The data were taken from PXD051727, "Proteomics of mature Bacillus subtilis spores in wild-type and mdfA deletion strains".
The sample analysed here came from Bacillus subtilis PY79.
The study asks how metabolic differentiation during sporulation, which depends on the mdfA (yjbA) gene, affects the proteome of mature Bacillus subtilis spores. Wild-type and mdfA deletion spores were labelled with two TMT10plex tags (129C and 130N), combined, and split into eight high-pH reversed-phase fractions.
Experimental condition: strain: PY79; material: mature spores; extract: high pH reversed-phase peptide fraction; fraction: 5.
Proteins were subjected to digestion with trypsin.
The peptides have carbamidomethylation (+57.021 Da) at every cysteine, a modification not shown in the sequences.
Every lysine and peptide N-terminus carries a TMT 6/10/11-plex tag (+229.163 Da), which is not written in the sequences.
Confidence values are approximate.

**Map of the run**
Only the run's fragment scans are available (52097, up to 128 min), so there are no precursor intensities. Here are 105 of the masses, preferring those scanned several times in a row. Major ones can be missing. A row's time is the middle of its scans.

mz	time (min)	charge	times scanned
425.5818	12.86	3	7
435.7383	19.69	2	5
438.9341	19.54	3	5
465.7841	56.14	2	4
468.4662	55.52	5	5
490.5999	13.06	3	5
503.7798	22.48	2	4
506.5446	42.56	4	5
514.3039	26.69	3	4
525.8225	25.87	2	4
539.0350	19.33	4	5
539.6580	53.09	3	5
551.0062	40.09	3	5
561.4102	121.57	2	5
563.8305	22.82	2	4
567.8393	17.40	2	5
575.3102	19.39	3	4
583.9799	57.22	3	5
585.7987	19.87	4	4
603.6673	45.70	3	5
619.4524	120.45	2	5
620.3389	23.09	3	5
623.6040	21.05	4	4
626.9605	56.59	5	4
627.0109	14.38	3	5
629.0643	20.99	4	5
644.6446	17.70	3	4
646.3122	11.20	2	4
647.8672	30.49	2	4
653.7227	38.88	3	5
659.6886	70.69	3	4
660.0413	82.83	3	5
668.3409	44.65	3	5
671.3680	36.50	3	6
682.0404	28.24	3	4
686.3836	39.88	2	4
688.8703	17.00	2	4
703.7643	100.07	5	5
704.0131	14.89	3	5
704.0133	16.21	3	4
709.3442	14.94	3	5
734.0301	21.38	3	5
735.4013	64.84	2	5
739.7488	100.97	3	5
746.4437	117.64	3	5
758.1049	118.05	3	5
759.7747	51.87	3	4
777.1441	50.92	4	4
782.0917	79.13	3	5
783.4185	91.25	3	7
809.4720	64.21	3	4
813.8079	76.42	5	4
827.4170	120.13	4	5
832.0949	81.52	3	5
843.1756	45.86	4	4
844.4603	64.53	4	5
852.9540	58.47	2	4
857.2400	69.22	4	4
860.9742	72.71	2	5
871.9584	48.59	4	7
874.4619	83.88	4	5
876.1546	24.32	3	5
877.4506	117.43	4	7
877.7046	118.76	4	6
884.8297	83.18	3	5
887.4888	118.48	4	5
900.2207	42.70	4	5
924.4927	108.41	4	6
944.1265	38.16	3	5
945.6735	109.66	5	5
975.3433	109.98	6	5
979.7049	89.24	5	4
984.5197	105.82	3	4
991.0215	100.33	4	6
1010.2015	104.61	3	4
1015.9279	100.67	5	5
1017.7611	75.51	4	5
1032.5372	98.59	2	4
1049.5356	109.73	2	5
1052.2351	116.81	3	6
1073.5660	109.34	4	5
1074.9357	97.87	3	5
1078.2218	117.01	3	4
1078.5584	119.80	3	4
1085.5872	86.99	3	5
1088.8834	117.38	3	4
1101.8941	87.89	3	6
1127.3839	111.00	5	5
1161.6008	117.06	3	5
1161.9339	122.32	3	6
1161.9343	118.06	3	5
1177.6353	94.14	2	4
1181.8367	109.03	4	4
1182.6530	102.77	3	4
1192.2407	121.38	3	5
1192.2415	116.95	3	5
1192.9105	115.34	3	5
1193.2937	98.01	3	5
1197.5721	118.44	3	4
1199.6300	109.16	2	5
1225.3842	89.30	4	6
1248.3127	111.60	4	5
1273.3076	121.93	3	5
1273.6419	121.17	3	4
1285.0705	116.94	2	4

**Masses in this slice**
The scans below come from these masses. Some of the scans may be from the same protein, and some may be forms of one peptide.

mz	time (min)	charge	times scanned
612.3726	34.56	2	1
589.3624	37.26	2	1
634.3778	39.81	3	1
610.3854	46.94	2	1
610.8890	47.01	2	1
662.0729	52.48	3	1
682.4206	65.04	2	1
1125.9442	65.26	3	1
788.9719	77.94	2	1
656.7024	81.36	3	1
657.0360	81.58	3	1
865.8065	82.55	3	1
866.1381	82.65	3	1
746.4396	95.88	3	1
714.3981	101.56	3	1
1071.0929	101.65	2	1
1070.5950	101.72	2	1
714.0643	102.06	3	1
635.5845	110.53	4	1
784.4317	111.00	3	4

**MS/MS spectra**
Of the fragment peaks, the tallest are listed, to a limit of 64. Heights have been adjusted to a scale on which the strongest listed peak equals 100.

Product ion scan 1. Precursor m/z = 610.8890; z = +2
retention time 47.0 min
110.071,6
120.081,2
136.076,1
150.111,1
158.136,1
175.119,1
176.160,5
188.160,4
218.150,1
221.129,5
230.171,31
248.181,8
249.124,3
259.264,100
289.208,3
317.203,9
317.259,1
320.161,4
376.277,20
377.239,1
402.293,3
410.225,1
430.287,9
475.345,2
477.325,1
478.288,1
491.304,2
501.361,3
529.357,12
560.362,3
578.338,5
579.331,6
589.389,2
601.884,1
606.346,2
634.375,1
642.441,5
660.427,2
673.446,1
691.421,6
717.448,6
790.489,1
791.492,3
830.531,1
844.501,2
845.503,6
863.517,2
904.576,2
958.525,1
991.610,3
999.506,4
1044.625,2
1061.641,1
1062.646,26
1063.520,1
Suggested sequence: SLVISDK via the M+1 peak [confident]
From: Uncharacterized protein YwlB (ywlB, P39152)
Explained peaks:
ion	m/z
intact tag	230.171
a1	289.208
b1	317.203
y1	376.277
a2	402.293
b2	430.287
y2	491.304
a3	501.361
b3	529.357
y3	578.338
b4	642.441
y4	691.421
y5	790.489
y5 iso1	791.492
b6	844.501
b6 iso1	845.503

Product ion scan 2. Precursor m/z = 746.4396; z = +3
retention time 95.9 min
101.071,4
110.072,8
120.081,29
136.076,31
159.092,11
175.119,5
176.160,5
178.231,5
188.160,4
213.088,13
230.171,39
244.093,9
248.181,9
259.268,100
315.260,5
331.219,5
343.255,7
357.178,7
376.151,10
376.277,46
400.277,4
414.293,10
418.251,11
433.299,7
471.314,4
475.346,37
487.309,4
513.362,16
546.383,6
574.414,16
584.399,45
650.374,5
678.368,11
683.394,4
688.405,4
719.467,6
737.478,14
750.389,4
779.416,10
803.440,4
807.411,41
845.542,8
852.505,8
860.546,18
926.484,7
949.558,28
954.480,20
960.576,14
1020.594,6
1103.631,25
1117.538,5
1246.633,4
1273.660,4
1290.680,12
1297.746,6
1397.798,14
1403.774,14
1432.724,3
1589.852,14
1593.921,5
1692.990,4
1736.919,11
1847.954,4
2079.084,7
Suggested sequence: IAVAYIQDIAPDYVVK via the M+1 peak [confident]
From: Spore germination protein B1 (gerBA, P39569)
Explained peaks:
ion	m/z
imm(Q)	101.071
imm(Y)	136.076
intact tag	230.171
a1	315.260
b1	343.255
internal-IQD	357.178
internal-PDY	376.151
y1	376.277
b2	414.293
y2	475.346
b3	513.362
y3	574.414
b4	584.399
y4-H2O	719.467
y4	737.478
y5	852.505
b6	860.546
y6	949.558
y7	1020.594
b8	1103.631

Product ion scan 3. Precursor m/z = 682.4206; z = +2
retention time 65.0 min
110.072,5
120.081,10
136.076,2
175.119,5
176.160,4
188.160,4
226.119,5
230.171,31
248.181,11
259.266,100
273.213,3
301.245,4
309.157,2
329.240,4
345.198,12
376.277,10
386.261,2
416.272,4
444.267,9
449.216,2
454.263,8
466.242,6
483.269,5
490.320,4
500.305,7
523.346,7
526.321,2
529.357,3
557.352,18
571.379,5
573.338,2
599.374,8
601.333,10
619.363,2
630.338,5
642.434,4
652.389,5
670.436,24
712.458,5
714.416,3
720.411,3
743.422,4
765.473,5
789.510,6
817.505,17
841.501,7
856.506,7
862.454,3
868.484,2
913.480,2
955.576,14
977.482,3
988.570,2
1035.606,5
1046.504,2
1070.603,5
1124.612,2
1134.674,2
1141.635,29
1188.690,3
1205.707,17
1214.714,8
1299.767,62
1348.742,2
Suggested sequence: VGNVIEFK [fairly confident]
From: Uncharacterized protein YkvS (ykvS, O31684)
Explained peaks:
ion	m/z
imm(F)	120.081
intact tag	230.171
a1	301.245
b1	329.240
y1	376.277
b2	386.261
b3	500.305
y2	523.346
a4	571.379
b4	599.374
y3	652.389
b5	712.458
y4	765.473
b6	841.501
b7	988.570
y7	1035.606

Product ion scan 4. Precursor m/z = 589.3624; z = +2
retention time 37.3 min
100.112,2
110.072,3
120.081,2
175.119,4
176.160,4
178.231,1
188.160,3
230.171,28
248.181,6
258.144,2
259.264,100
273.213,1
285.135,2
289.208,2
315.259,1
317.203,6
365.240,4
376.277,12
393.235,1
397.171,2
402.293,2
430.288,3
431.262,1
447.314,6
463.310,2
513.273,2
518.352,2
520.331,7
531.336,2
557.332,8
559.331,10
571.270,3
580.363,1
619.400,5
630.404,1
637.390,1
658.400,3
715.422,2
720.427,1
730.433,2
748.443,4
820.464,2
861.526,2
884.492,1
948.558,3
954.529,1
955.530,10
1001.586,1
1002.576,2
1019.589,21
Suggested sequence: SIEVGSK [confident]
From: Uncharacterized protein YabR (yabR, P37560)
Explained peaks:
ion	m/z
intact tag	230.171
a1	289.208
b1	317.203
y1	376.277
a2	402.293
b2	430.288
y6²⁺	431.262
y2	463.310
y3	520.331
a3	531.336
b3	559.331
p-H2O²⁺	580.363
y4	619.400
a4	630.404
b4	658.400
b5	715.422
y5-H2O	730.433
y5	748.443
y6	861.526

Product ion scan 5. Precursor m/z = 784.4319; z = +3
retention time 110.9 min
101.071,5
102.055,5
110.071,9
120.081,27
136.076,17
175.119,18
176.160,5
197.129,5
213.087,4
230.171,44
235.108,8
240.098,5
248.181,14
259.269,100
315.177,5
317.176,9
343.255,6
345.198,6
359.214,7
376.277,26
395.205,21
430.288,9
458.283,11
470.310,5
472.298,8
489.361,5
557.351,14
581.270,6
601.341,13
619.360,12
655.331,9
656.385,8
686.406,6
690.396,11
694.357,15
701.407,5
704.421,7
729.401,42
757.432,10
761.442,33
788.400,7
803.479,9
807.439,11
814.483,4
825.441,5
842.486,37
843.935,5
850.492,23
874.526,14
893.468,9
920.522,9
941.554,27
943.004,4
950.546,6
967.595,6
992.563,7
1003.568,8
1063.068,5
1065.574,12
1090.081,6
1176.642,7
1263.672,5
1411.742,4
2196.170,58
Suggested sequence: EIEQLVFSGQAILLADGYR [confident]
From: Spore germination protein B1 (gerBA, P39569)
Explained peaks:
ion	m/z
imm(Q)	101.071
imm(E)	102.055
imm(F)	120.081
imm(Y)	136.076
y1	175.119
intact tag	230.171
b1	359.214
y3	395.205
b2	472.298
y5	581.270
b3	601.341
y6	694.357
a4	701.407
b4	729.401
y7	807.439
b5	842.486
y8	920.522
b6	941.554
y11	1176.642
y12	1263.672

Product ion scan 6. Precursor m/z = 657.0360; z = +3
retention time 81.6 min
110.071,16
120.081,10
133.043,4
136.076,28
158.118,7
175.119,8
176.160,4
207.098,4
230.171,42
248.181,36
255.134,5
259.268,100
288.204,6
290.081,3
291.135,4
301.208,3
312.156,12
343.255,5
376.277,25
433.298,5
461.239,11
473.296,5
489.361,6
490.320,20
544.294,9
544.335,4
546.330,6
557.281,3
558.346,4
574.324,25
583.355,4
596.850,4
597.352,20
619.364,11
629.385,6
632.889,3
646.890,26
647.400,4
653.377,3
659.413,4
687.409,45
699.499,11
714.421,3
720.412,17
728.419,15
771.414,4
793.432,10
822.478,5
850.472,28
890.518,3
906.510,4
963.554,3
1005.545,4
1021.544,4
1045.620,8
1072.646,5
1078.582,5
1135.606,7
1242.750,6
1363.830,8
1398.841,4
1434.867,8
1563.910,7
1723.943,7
Suggested sequence: ACLLYIDGLTENK via the M+1 peak [confident]
From: Spore germination protein B1 (gerBA, P39569)
Explained peaks:
ion	m/z
imm(C(cam))	133.043
imm(Y)	136.076
intact tag	230.171
b1	301.208
y1	376.277
b2	461.239
y2-NH3	473.296
y2	490.320
a3	546.330
b3	574.324
y3	619.364
a4	659.413
b4	687.409
y4	720.412
a5	822.478
b5	850.472
y6	890.518
b6	963.554
y7	1005.545
b7	1078.582
b8	1135.606

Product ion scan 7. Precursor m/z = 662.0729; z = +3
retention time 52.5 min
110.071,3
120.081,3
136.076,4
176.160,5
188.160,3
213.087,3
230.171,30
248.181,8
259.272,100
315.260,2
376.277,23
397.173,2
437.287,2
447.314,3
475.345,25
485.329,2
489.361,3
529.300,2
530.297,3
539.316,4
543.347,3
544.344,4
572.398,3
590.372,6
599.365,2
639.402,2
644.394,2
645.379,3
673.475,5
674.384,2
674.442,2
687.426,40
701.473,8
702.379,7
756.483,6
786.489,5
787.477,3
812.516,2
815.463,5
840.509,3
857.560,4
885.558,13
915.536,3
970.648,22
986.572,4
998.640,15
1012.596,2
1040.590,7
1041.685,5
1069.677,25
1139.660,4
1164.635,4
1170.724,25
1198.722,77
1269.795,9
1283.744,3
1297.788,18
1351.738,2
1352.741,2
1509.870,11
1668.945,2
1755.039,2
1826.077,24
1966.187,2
Suggested sequence: GGKPSIAEVPDVK [confident]
From: Putative carbonic anhydrase-like protein YbcF (ybcF, O34823)
Explained peaks:
ion	m/z
internal-PD	213.087
intact tag	230.171
y1	376.277
y2	475.345
y3	590.372
a3	673.475
y4	687.426
b3	701.473
y5	786.489
y12-H2O²⁺	840.509
a5	857.560
b5	885.558
y6	915.536
a6	970.648
y7	986.572
b6	998.640
a7	1041.685
b7	1069.677
a8	1170.724
b8	1198.722
a9	1269.795
y10	1283.744
b9	1297.788
b11	1509.870

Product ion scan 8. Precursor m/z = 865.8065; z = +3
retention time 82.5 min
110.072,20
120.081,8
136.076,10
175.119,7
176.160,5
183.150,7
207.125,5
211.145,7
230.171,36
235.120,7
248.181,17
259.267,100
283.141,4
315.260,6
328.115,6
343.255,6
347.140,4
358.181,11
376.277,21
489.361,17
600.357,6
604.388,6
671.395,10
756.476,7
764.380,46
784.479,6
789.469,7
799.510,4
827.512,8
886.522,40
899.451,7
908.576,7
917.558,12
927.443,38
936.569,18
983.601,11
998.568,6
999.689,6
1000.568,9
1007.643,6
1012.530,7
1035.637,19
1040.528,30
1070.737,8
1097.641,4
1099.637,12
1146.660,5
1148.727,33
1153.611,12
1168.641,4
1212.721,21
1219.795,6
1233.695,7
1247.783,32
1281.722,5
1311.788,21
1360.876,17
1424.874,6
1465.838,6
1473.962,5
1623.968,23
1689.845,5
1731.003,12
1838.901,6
Suggested sequence: SFGQDYIIPIM[+15.9949]AQPGQDLK [fairly confident]
From: Spore germination protein B1 (gerBA, P39569)
Explained peaks:
ion	m/z
imm(F)	120.081
imm(Y)	136.076
intact tag	230.171
internal-QPG	283.141
internal-M[+15.9949]AQ	347.140
internal-PIM[+15.9949]	358.181
y1	376.277
y2	489.361
y3	604.388
b5	764.380
y5	789.469
y6	886.522
a6	899.451
b6	927.443
a7	1012.530
b7	1040.528
b8	1153.611

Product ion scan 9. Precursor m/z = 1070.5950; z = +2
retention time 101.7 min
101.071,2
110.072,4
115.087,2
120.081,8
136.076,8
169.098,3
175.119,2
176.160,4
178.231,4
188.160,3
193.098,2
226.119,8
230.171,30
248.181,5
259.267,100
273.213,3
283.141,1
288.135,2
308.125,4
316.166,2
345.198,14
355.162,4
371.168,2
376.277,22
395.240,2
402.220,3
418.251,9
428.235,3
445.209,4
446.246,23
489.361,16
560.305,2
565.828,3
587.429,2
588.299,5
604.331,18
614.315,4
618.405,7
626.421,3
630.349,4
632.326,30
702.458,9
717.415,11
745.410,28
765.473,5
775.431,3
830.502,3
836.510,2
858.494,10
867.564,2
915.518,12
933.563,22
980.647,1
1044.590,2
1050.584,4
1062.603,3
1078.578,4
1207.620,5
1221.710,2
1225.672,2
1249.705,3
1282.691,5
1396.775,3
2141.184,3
Suggested sequence: DTWLLGYEPAFELK [confident]
From: Uncharacterized HTH-type transcriptional regulator YkuM (ykuM, O34827)
Explained peaks:
ion	m/z
imm(F)	120.081
imm(Y)	136.076
internal-PA	169.098
intact tag	230.171
internal-TW	288.135
internal-PAF	316.166
b1	345.198
y1	376.277
a2	418.251
b2-H2O	428.235
internal-EPAF	445.209
b2	446.246
y2	489.361
a3	604.331
b3-H2O	614.315
y3	618.405
b3	632.326
a4	717.415
b4	745.410
y4	765.473
a5	830.502
y5	836.510
b5	858.494
b6	915.518
y6	933.563
y7-H2O	1044.590
a7	1050.584
y7	1062.603
b7	1078.578
b8	1207.620
y8	1225.672
y9	1282.691

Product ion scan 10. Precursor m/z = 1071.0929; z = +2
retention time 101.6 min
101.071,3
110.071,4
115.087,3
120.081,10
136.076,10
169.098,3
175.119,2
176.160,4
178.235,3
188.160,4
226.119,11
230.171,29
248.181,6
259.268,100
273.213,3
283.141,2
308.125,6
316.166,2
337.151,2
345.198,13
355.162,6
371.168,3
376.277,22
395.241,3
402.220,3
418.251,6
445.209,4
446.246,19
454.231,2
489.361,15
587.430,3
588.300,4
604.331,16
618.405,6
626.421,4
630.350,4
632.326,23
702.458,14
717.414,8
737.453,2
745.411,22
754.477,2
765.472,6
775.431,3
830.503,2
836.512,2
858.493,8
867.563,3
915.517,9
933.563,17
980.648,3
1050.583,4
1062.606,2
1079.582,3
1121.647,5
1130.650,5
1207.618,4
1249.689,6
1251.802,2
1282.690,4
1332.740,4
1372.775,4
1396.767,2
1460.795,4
Suggested sequence: DTWLLGYEPAFELK via the M+1 peak [confident]
From: Uncharacterized HTH-type transcriptional regulator YkuM (ykuM, O34827)
Explained peaks:
ion	m/z
imm(F)	120.081
imm(Y)	136.076
internal-PA	169.098
intact tag	230.171
internal-PAF	316.166
b1	345.198
y1	376.277
a2	418.251
internal-EPAF	445.209
b2	446.246
y2	489.361
a3	604.331
y3	618.405
b3	632.326
a4	717.414
b4	745.411
y4	765.472
a5	830.503
y5	836.512
b5	858.493
b6	915.517
y6	933.563
y7	1062.606
b8	1207.618
y9	1282.690

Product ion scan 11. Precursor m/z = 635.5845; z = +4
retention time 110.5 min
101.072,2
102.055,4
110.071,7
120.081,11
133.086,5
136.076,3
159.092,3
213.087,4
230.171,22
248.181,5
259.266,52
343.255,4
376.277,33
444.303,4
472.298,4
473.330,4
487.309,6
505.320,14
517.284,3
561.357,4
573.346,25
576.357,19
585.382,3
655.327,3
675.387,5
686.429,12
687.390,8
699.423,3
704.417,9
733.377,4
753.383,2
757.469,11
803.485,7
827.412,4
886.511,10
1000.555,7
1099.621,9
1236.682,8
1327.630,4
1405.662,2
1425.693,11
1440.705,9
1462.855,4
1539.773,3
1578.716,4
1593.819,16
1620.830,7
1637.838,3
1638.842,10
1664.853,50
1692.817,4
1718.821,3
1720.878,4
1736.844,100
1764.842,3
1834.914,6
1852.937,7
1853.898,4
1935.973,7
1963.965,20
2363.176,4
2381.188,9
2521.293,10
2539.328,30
Suggested sequence: unidentified

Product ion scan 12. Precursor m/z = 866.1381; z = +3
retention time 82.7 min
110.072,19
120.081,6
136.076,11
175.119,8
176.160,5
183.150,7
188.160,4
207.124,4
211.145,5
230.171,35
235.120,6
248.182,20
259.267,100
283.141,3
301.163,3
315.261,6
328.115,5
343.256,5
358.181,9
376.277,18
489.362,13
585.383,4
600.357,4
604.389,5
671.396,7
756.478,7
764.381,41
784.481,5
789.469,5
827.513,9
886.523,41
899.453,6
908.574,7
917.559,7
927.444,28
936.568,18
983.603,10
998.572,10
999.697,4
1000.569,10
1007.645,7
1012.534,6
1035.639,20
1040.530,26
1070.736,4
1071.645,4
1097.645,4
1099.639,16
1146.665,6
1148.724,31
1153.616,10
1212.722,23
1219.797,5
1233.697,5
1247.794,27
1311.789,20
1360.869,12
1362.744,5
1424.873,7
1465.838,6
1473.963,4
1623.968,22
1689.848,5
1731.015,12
Suggested sequence: SFGQDYIIPIM[+15.9949]AQPGQDLK via the M+1 peak [confident]
From: Spore germination protein B1 (gerBA, P39569)
Explained peaks:
ion	m/z
imm(F)	120.081
imm(Y)	136.076
intact tag	230.171
internal-QPG	283.141
internal-PIM[+15.9949]	358.181
y1	376.277
y2	489.362
y3	604.389
b5	764.381
y5	789.469
y6	886.523
a6	899.453
b6	927.444
a7	1012.534
b7	1040.530
b8	1153.616

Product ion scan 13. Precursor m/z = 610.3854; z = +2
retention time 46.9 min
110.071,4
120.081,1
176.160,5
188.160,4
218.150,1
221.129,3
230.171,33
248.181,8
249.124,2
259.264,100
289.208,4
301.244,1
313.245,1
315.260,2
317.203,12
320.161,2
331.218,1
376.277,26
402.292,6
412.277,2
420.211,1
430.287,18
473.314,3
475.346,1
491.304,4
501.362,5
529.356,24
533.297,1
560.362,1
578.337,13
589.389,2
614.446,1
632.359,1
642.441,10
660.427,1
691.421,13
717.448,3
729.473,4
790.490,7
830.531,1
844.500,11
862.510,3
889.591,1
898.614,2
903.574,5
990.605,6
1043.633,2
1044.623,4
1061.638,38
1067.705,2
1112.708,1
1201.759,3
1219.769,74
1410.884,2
Suggested sequence: SLVISDK [confident]
From: Uncharacterized protein YwlB (ywlB, P39152)
Explained peaks:
ion	m/z
intact tag	230.171
a1	289.208
b1	317.203
y1	376.277
a2	402.292
b2-H2O	412.277
b2	430.287
y2	491.304
a3	501.362
b3	529.356
y3	578.337
a4	614.446
b4	642.441
y4	691.421
b5	729.473
y5	790.490
b6	844.500
y6	903.574
p	1219.769

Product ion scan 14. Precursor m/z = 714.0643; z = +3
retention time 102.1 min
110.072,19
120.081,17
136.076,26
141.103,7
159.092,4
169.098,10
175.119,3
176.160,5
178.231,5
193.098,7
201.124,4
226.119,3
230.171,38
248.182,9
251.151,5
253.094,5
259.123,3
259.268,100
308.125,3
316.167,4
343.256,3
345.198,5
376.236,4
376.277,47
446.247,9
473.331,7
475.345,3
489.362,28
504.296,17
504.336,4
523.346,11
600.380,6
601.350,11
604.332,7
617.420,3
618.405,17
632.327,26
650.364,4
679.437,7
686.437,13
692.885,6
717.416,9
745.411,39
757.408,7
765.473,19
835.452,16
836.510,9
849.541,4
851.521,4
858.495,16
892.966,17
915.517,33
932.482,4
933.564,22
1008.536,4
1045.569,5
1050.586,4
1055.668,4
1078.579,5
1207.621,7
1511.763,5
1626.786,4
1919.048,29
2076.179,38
The same neutral mass as scan 9, in a different charge state and at about the same time. The peaks in common include that scan's b7, b8, y1, y2, y3, y4, y5 and y6.
Suggested sequence: DTWLLGYEPAFELK [confident]
From: Uncharacterized HTH-type transcriptional regulator YkuM (ykuM, O34827)
Explained peaks:
ion	m/z
imm(F)	120.081
imm(Y)	136.076
internal-PA-CO	141.103
imm(W)	159.092
internal-PA	169.098
intact tag	230.171
internal-PAF	316.167
b1	345.198
y1	376.277
b2	446.247
y2	489.362
a3	604.332
y3	618.405
b3	632.327
a4	717.416
b4	745.411
y4	765.473
y5	836.510
b5	858.495
b6	915.517
y6	933.564
a7	1050.586
b7	1078.579
b8	1207.621

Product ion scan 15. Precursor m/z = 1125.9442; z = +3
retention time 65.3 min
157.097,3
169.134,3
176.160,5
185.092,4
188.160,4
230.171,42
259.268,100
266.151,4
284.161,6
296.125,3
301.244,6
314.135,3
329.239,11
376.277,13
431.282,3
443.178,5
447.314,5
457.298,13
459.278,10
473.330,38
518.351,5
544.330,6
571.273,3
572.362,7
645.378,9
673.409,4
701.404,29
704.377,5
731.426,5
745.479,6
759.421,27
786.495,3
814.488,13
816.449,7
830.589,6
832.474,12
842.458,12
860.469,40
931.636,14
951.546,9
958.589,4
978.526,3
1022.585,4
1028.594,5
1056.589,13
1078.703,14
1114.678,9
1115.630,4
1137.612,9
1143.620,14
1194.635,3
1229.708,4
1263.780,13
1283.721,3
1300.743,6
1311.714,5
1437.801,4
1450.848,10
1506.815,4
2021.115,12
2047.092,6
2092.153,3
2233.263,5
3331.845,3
Suggested sequence: no confident match

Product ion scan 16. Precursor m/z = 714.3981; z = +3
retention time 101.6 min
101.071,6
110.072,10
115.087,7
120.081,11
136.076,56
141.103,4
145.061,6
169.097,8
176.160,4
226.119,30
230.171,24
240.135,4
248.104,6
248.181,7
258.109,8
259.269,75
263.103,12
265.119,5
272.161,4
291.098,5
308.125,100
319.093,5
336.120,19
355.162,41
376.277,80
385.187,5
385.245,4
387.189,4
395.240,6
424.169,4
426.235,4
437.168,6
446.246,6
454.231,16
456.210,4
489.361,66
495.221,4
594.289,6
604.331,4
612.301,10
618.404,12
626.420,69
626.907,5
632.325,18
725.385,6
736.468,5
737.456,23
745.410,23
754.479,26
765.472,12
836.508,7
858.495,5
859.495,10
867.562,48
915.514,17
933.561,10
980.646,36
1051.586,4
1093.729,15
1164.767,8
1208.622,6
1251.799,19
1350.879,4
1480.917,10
Suggested sequence: DTWLLGYEPAFELK via the M+1 peak [confident]
From: Uncharacterized HTH-type transcriptional regulator YkuM (ykuM, O34827)
Explained peaks:
ion	m/z
imm(F)	120.081
imm(Y)	136.076
intact tag	230.171
y1	376.277
b2	446.246
y2	489.361
a3	604.331
y3	618.404
b3	632.325
b4	745.410
y4	765.472
y5	836.508
b5	858.495
b5 iso1	859.495
b6	915.514
y6	933.561

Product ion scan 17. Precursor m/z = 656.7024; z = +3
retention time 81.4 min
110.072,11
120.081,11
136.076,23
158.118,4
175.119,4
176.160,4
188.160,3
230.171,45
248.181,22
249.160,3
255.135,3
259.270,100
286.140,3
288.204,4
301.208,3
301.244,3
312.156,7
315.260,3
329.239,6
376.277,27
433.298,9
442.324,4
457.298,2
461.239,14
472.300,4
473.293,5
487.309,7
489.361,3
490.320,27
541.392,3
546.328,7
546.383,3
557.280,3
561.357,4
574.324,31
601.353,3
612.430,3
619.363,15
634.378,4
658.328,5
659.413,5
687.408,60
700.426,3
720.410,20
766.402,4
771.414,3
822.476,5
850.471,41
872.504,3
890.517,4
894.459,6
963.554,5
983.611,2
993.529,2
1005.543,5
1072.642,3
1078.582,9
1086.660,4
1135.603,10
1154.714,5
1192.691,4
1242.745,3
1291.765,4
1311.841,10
Suggested sequence: ACLLYIDGLTENK [confident]
From: Spore germination protein B1 (gerBA, P39569)
Explained peaks:
ion	m/z
imm(Y)	136.076
intact tag	230.171
internal-IDG	286.140
b1	301.208
y1	376.277
b2	461.239
y2-NH3	473.293
y2	490.320
a3	546.328
b3	574.324
y3-H2O	601.353
y3	619.363
a4	659.413
b4	687.408
y4	720.410
a5	822.476
b5	850.471
y6-H2O	872.504
y6	890.517
b6	963.554
y7	1005.543
b7	1078.582
b8	1135.603

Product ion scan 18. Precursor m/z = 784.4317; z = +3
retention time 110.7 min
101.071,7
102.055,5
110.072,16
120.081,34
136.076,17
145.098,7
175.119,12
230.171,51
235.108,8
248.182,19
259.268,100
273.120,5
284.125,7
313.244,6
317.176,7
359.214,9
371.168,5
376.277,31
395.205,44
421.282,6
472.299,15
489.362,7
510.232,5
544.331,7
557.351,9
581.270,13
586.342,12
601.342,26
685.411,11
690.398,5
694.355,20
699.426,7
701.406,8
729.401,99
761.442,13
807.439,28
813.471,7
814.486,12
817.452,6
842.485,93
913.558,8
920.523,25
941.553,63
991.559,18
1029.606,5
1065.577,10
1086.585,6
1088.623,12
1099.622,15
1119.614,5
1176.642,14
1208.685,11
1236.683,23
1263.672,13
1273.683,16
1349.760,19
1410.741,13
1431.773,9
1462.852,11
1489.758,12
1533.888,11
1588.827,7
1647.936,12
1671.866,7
Same precursor as scan 5 and at about the same time. The peaks in common include scan 5's y1, y3, y5, y6, y7, y8, y11 and y12.
Suggested sequence: EIEQLVFSGQAILLADGYR [confident]
From: Spore germination protein B1 (gerBA, P39569)
Explained peaks:
ion	m/z
imm(Q)	101.071
imm(E)	102.055
imm(F)	120.081
imm(Y)	136.076
y1	175.119
intact tag	230.171
internal-FS	235.108
internal-SGQ	273.120
b1	359.214
y3	395.205
b2	472.299
y4	510.232
y5	581.270
b3	601.342
y6	694.355
a4	701.406
b4	729.401
y7	807.439
a5	814.486
b5	842.485
a6	913.558
y8	920.523
b6	941.553
y9	991.559
b7	1088.623
y10	1119.614
y11	1176.642
y12	1263.672
y13	1410.741
b11	1431.773

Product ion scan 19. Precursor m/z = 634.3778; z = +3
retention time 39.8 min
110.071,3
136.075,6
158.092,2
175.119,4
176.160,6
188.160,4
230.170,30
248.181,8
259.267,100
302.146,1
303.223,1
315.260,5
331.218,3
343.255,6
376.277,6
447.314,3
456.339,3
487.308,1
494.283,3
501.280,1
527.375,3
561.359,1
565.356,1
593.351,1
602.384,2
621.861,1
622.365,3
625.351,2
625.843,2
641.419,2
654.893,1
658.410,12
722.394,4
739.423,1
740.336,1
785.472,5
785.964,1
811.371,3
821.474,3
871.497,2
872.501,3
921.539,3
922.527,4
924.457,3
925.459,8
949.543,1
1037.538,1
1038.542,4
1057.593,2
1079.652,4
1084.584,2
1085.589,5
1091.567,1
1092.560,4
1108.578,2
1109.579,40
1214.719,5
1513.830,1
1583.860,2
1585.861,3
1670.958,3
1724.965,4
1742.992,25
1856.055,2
Suggested sequence: TYVEKYPNAK via the M+1 peak [fairly confident]
From: Uncharacterized HTH-type transcriptional regulator YkuM (ykuM, O34827)
Explained peaks:
ion	m/z
imm(Y)	136.075
intact tag	230.170
a1	303.223
b1	331.218
y1	376.277
y2	447.314
b2	494.283
y3	561.359
a3	565.356
b3	593.351
b6²⁺	621.861
b6²⁺ iso1	622.365
y4	658.410
b4	722.394
y5	821.474
b5	1079.652

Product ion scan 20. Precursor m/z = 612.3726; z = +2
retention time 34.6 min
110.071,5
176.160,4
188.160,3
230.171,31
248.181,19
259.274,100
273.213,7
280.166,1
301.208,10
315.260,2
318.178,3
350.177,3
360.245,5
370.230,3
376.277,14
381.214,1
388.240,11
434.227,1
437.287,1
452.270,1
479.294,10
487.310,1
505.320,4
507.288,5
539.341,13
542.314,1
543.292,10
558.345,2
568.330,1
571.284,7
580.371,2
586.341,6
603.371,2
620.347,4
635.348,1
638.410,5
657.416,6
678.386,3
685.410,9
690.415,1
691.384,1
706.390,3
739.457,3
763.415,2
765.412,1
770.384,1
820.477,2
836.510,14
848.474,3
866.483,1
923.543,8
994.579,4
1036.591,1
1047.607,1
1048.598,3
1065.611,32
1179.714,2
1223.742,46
Suggested sequence: ASPTVYK [confident]
From: Sporulation kinase A (kinA, P16497)
Explained peaks:
ion	m/z
intact tag	230.171
a1	273.213
b1	301.208
a2	360.245
y4²⁺	370.230
y1	376.277
b2	388.240
y2	539.341
a4	558.345
b4-H2O	568.330
b4	586.341
p-H2O²⁺	603.371
y3	638.410
a5	657.416
b5	685.410
y4	739.457
a6	820.477
y5	836.510
b6	848.474
y6	923.543
p	1223.742

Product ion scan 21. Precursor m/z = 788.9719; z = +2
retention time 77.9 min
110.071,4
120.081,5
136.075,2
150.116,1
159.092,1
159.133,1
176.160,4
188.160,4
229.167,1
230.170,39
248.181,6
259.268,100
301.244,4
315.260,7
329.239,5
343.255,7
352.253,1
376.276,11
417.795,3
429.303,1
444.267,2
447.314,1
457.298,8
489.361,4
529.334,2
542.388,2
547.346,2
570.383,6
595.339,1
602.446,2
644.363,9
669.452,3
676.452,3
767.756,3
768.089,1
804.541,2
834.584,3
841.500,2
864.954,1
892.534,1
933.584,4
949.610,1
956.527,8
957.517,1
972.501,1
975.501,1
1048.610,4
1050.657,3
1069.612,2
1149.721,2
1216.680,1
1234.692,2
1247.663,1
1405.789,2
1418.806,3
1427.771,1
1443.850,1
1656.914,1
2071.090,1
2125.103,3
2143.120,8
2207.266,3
Suggested sequence: IWN[+0.9840]ETTILK [confident]
From: Nucleoside triphosphate/diphosphate phosphatase (ygaC, Q796Z1)
Explained peaks:
ion	m/z
imm(W)	159.092
intact tag	230.170
a1	315.260
b1	343.255
y4²⁺	352.253
y1	376.276
y2	489.361
b2	529.334
y3	602.446
b3	644.363
y5	804.541
y6	933.584
b6	975.501
y7	1048.610
y8-H2O	1216.680
y8	1234.692

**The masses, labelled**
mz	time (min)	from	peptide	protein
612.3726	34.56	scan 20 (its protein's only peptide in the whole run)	ASPTVYK	kinA (rests on one peptide)
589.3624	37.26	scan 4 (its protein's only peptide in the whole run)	SIEVGSK	yabR (rests on one peptide)
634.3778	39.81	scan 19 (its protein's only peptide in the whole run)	TYVEKYPNAK via the M+1 peak	ykuM (rests on one peptide)
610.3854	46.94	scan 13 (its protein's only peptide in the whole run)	SLVISDK	ywlB (rests on one peptide)
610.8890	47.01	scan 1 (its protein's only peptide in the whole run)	SLVISDK via the M+1 peak	ywlB (rests on one peptide)
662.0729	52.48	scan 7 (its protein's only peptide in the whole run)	GGKPSIAEVPDVK	ybcF (rests on one peptide)
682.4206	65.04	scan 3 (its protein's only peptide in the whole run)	VGNVIEFK	ykvS (rests on one peptide)
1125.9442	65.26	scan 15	unknown	-
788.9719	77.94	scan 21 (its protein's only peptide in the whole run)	IWN[+0.9840]ETTILK	ygaC (rests on one peptide)
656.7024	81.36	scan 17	ACLLYIDGLTENK	gerBA
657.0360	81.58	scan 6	ACLLYIDGLTENK via the M+1 peak	gerBA
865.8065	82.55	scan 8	SFGQDYIIPIM[+15.9949]AQPGQDLK	gerBA
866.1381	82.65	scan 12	SFGQDYIIPIM[+15.9949]AQPGQDLK via the M+1 peak	gerBA
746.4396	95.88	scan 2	IAVAYIQDIAPDYVVK via the M+1 peak	gerBA
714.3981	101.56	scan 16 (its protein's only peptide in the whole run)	DTWLLGYEPAFELK via the M+1 peak	ykuM (rests on one peptide)
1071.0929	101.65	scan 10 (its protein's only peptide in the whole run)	DTWLLGYEPAFELK via the M+1 peak	ykuM (rests on one peptide)
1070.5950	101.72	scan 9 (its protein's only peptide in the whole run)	DTWLLGYEPAFELK	ykuM (rests on one peptide)
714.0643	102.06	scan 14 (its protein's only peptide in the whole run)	DTWLLGYEPAFELK	ykuM (rests on one peptide)
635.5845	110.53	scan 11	unknown	-
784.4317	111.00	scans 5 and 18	EIEQLVFSGQAILLADGYR	gerBA

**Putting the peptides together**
- Scans 2, 5, 6, 8, 12, 17 and 18: 4 peptides of Spore germination protein B1 (gerBA, P39569). These scans cover residues 38-50, 92-110, 176-191 and 438-456 of its 483 residues.
- Scans 9, 10, 14, 16 and 19: 2 peptides of Uncharacterized HTH-type transcriptional regulator YkuM (ykuM, O34827). These scans cover residues 112-121 and 261-274 of its 293 residues.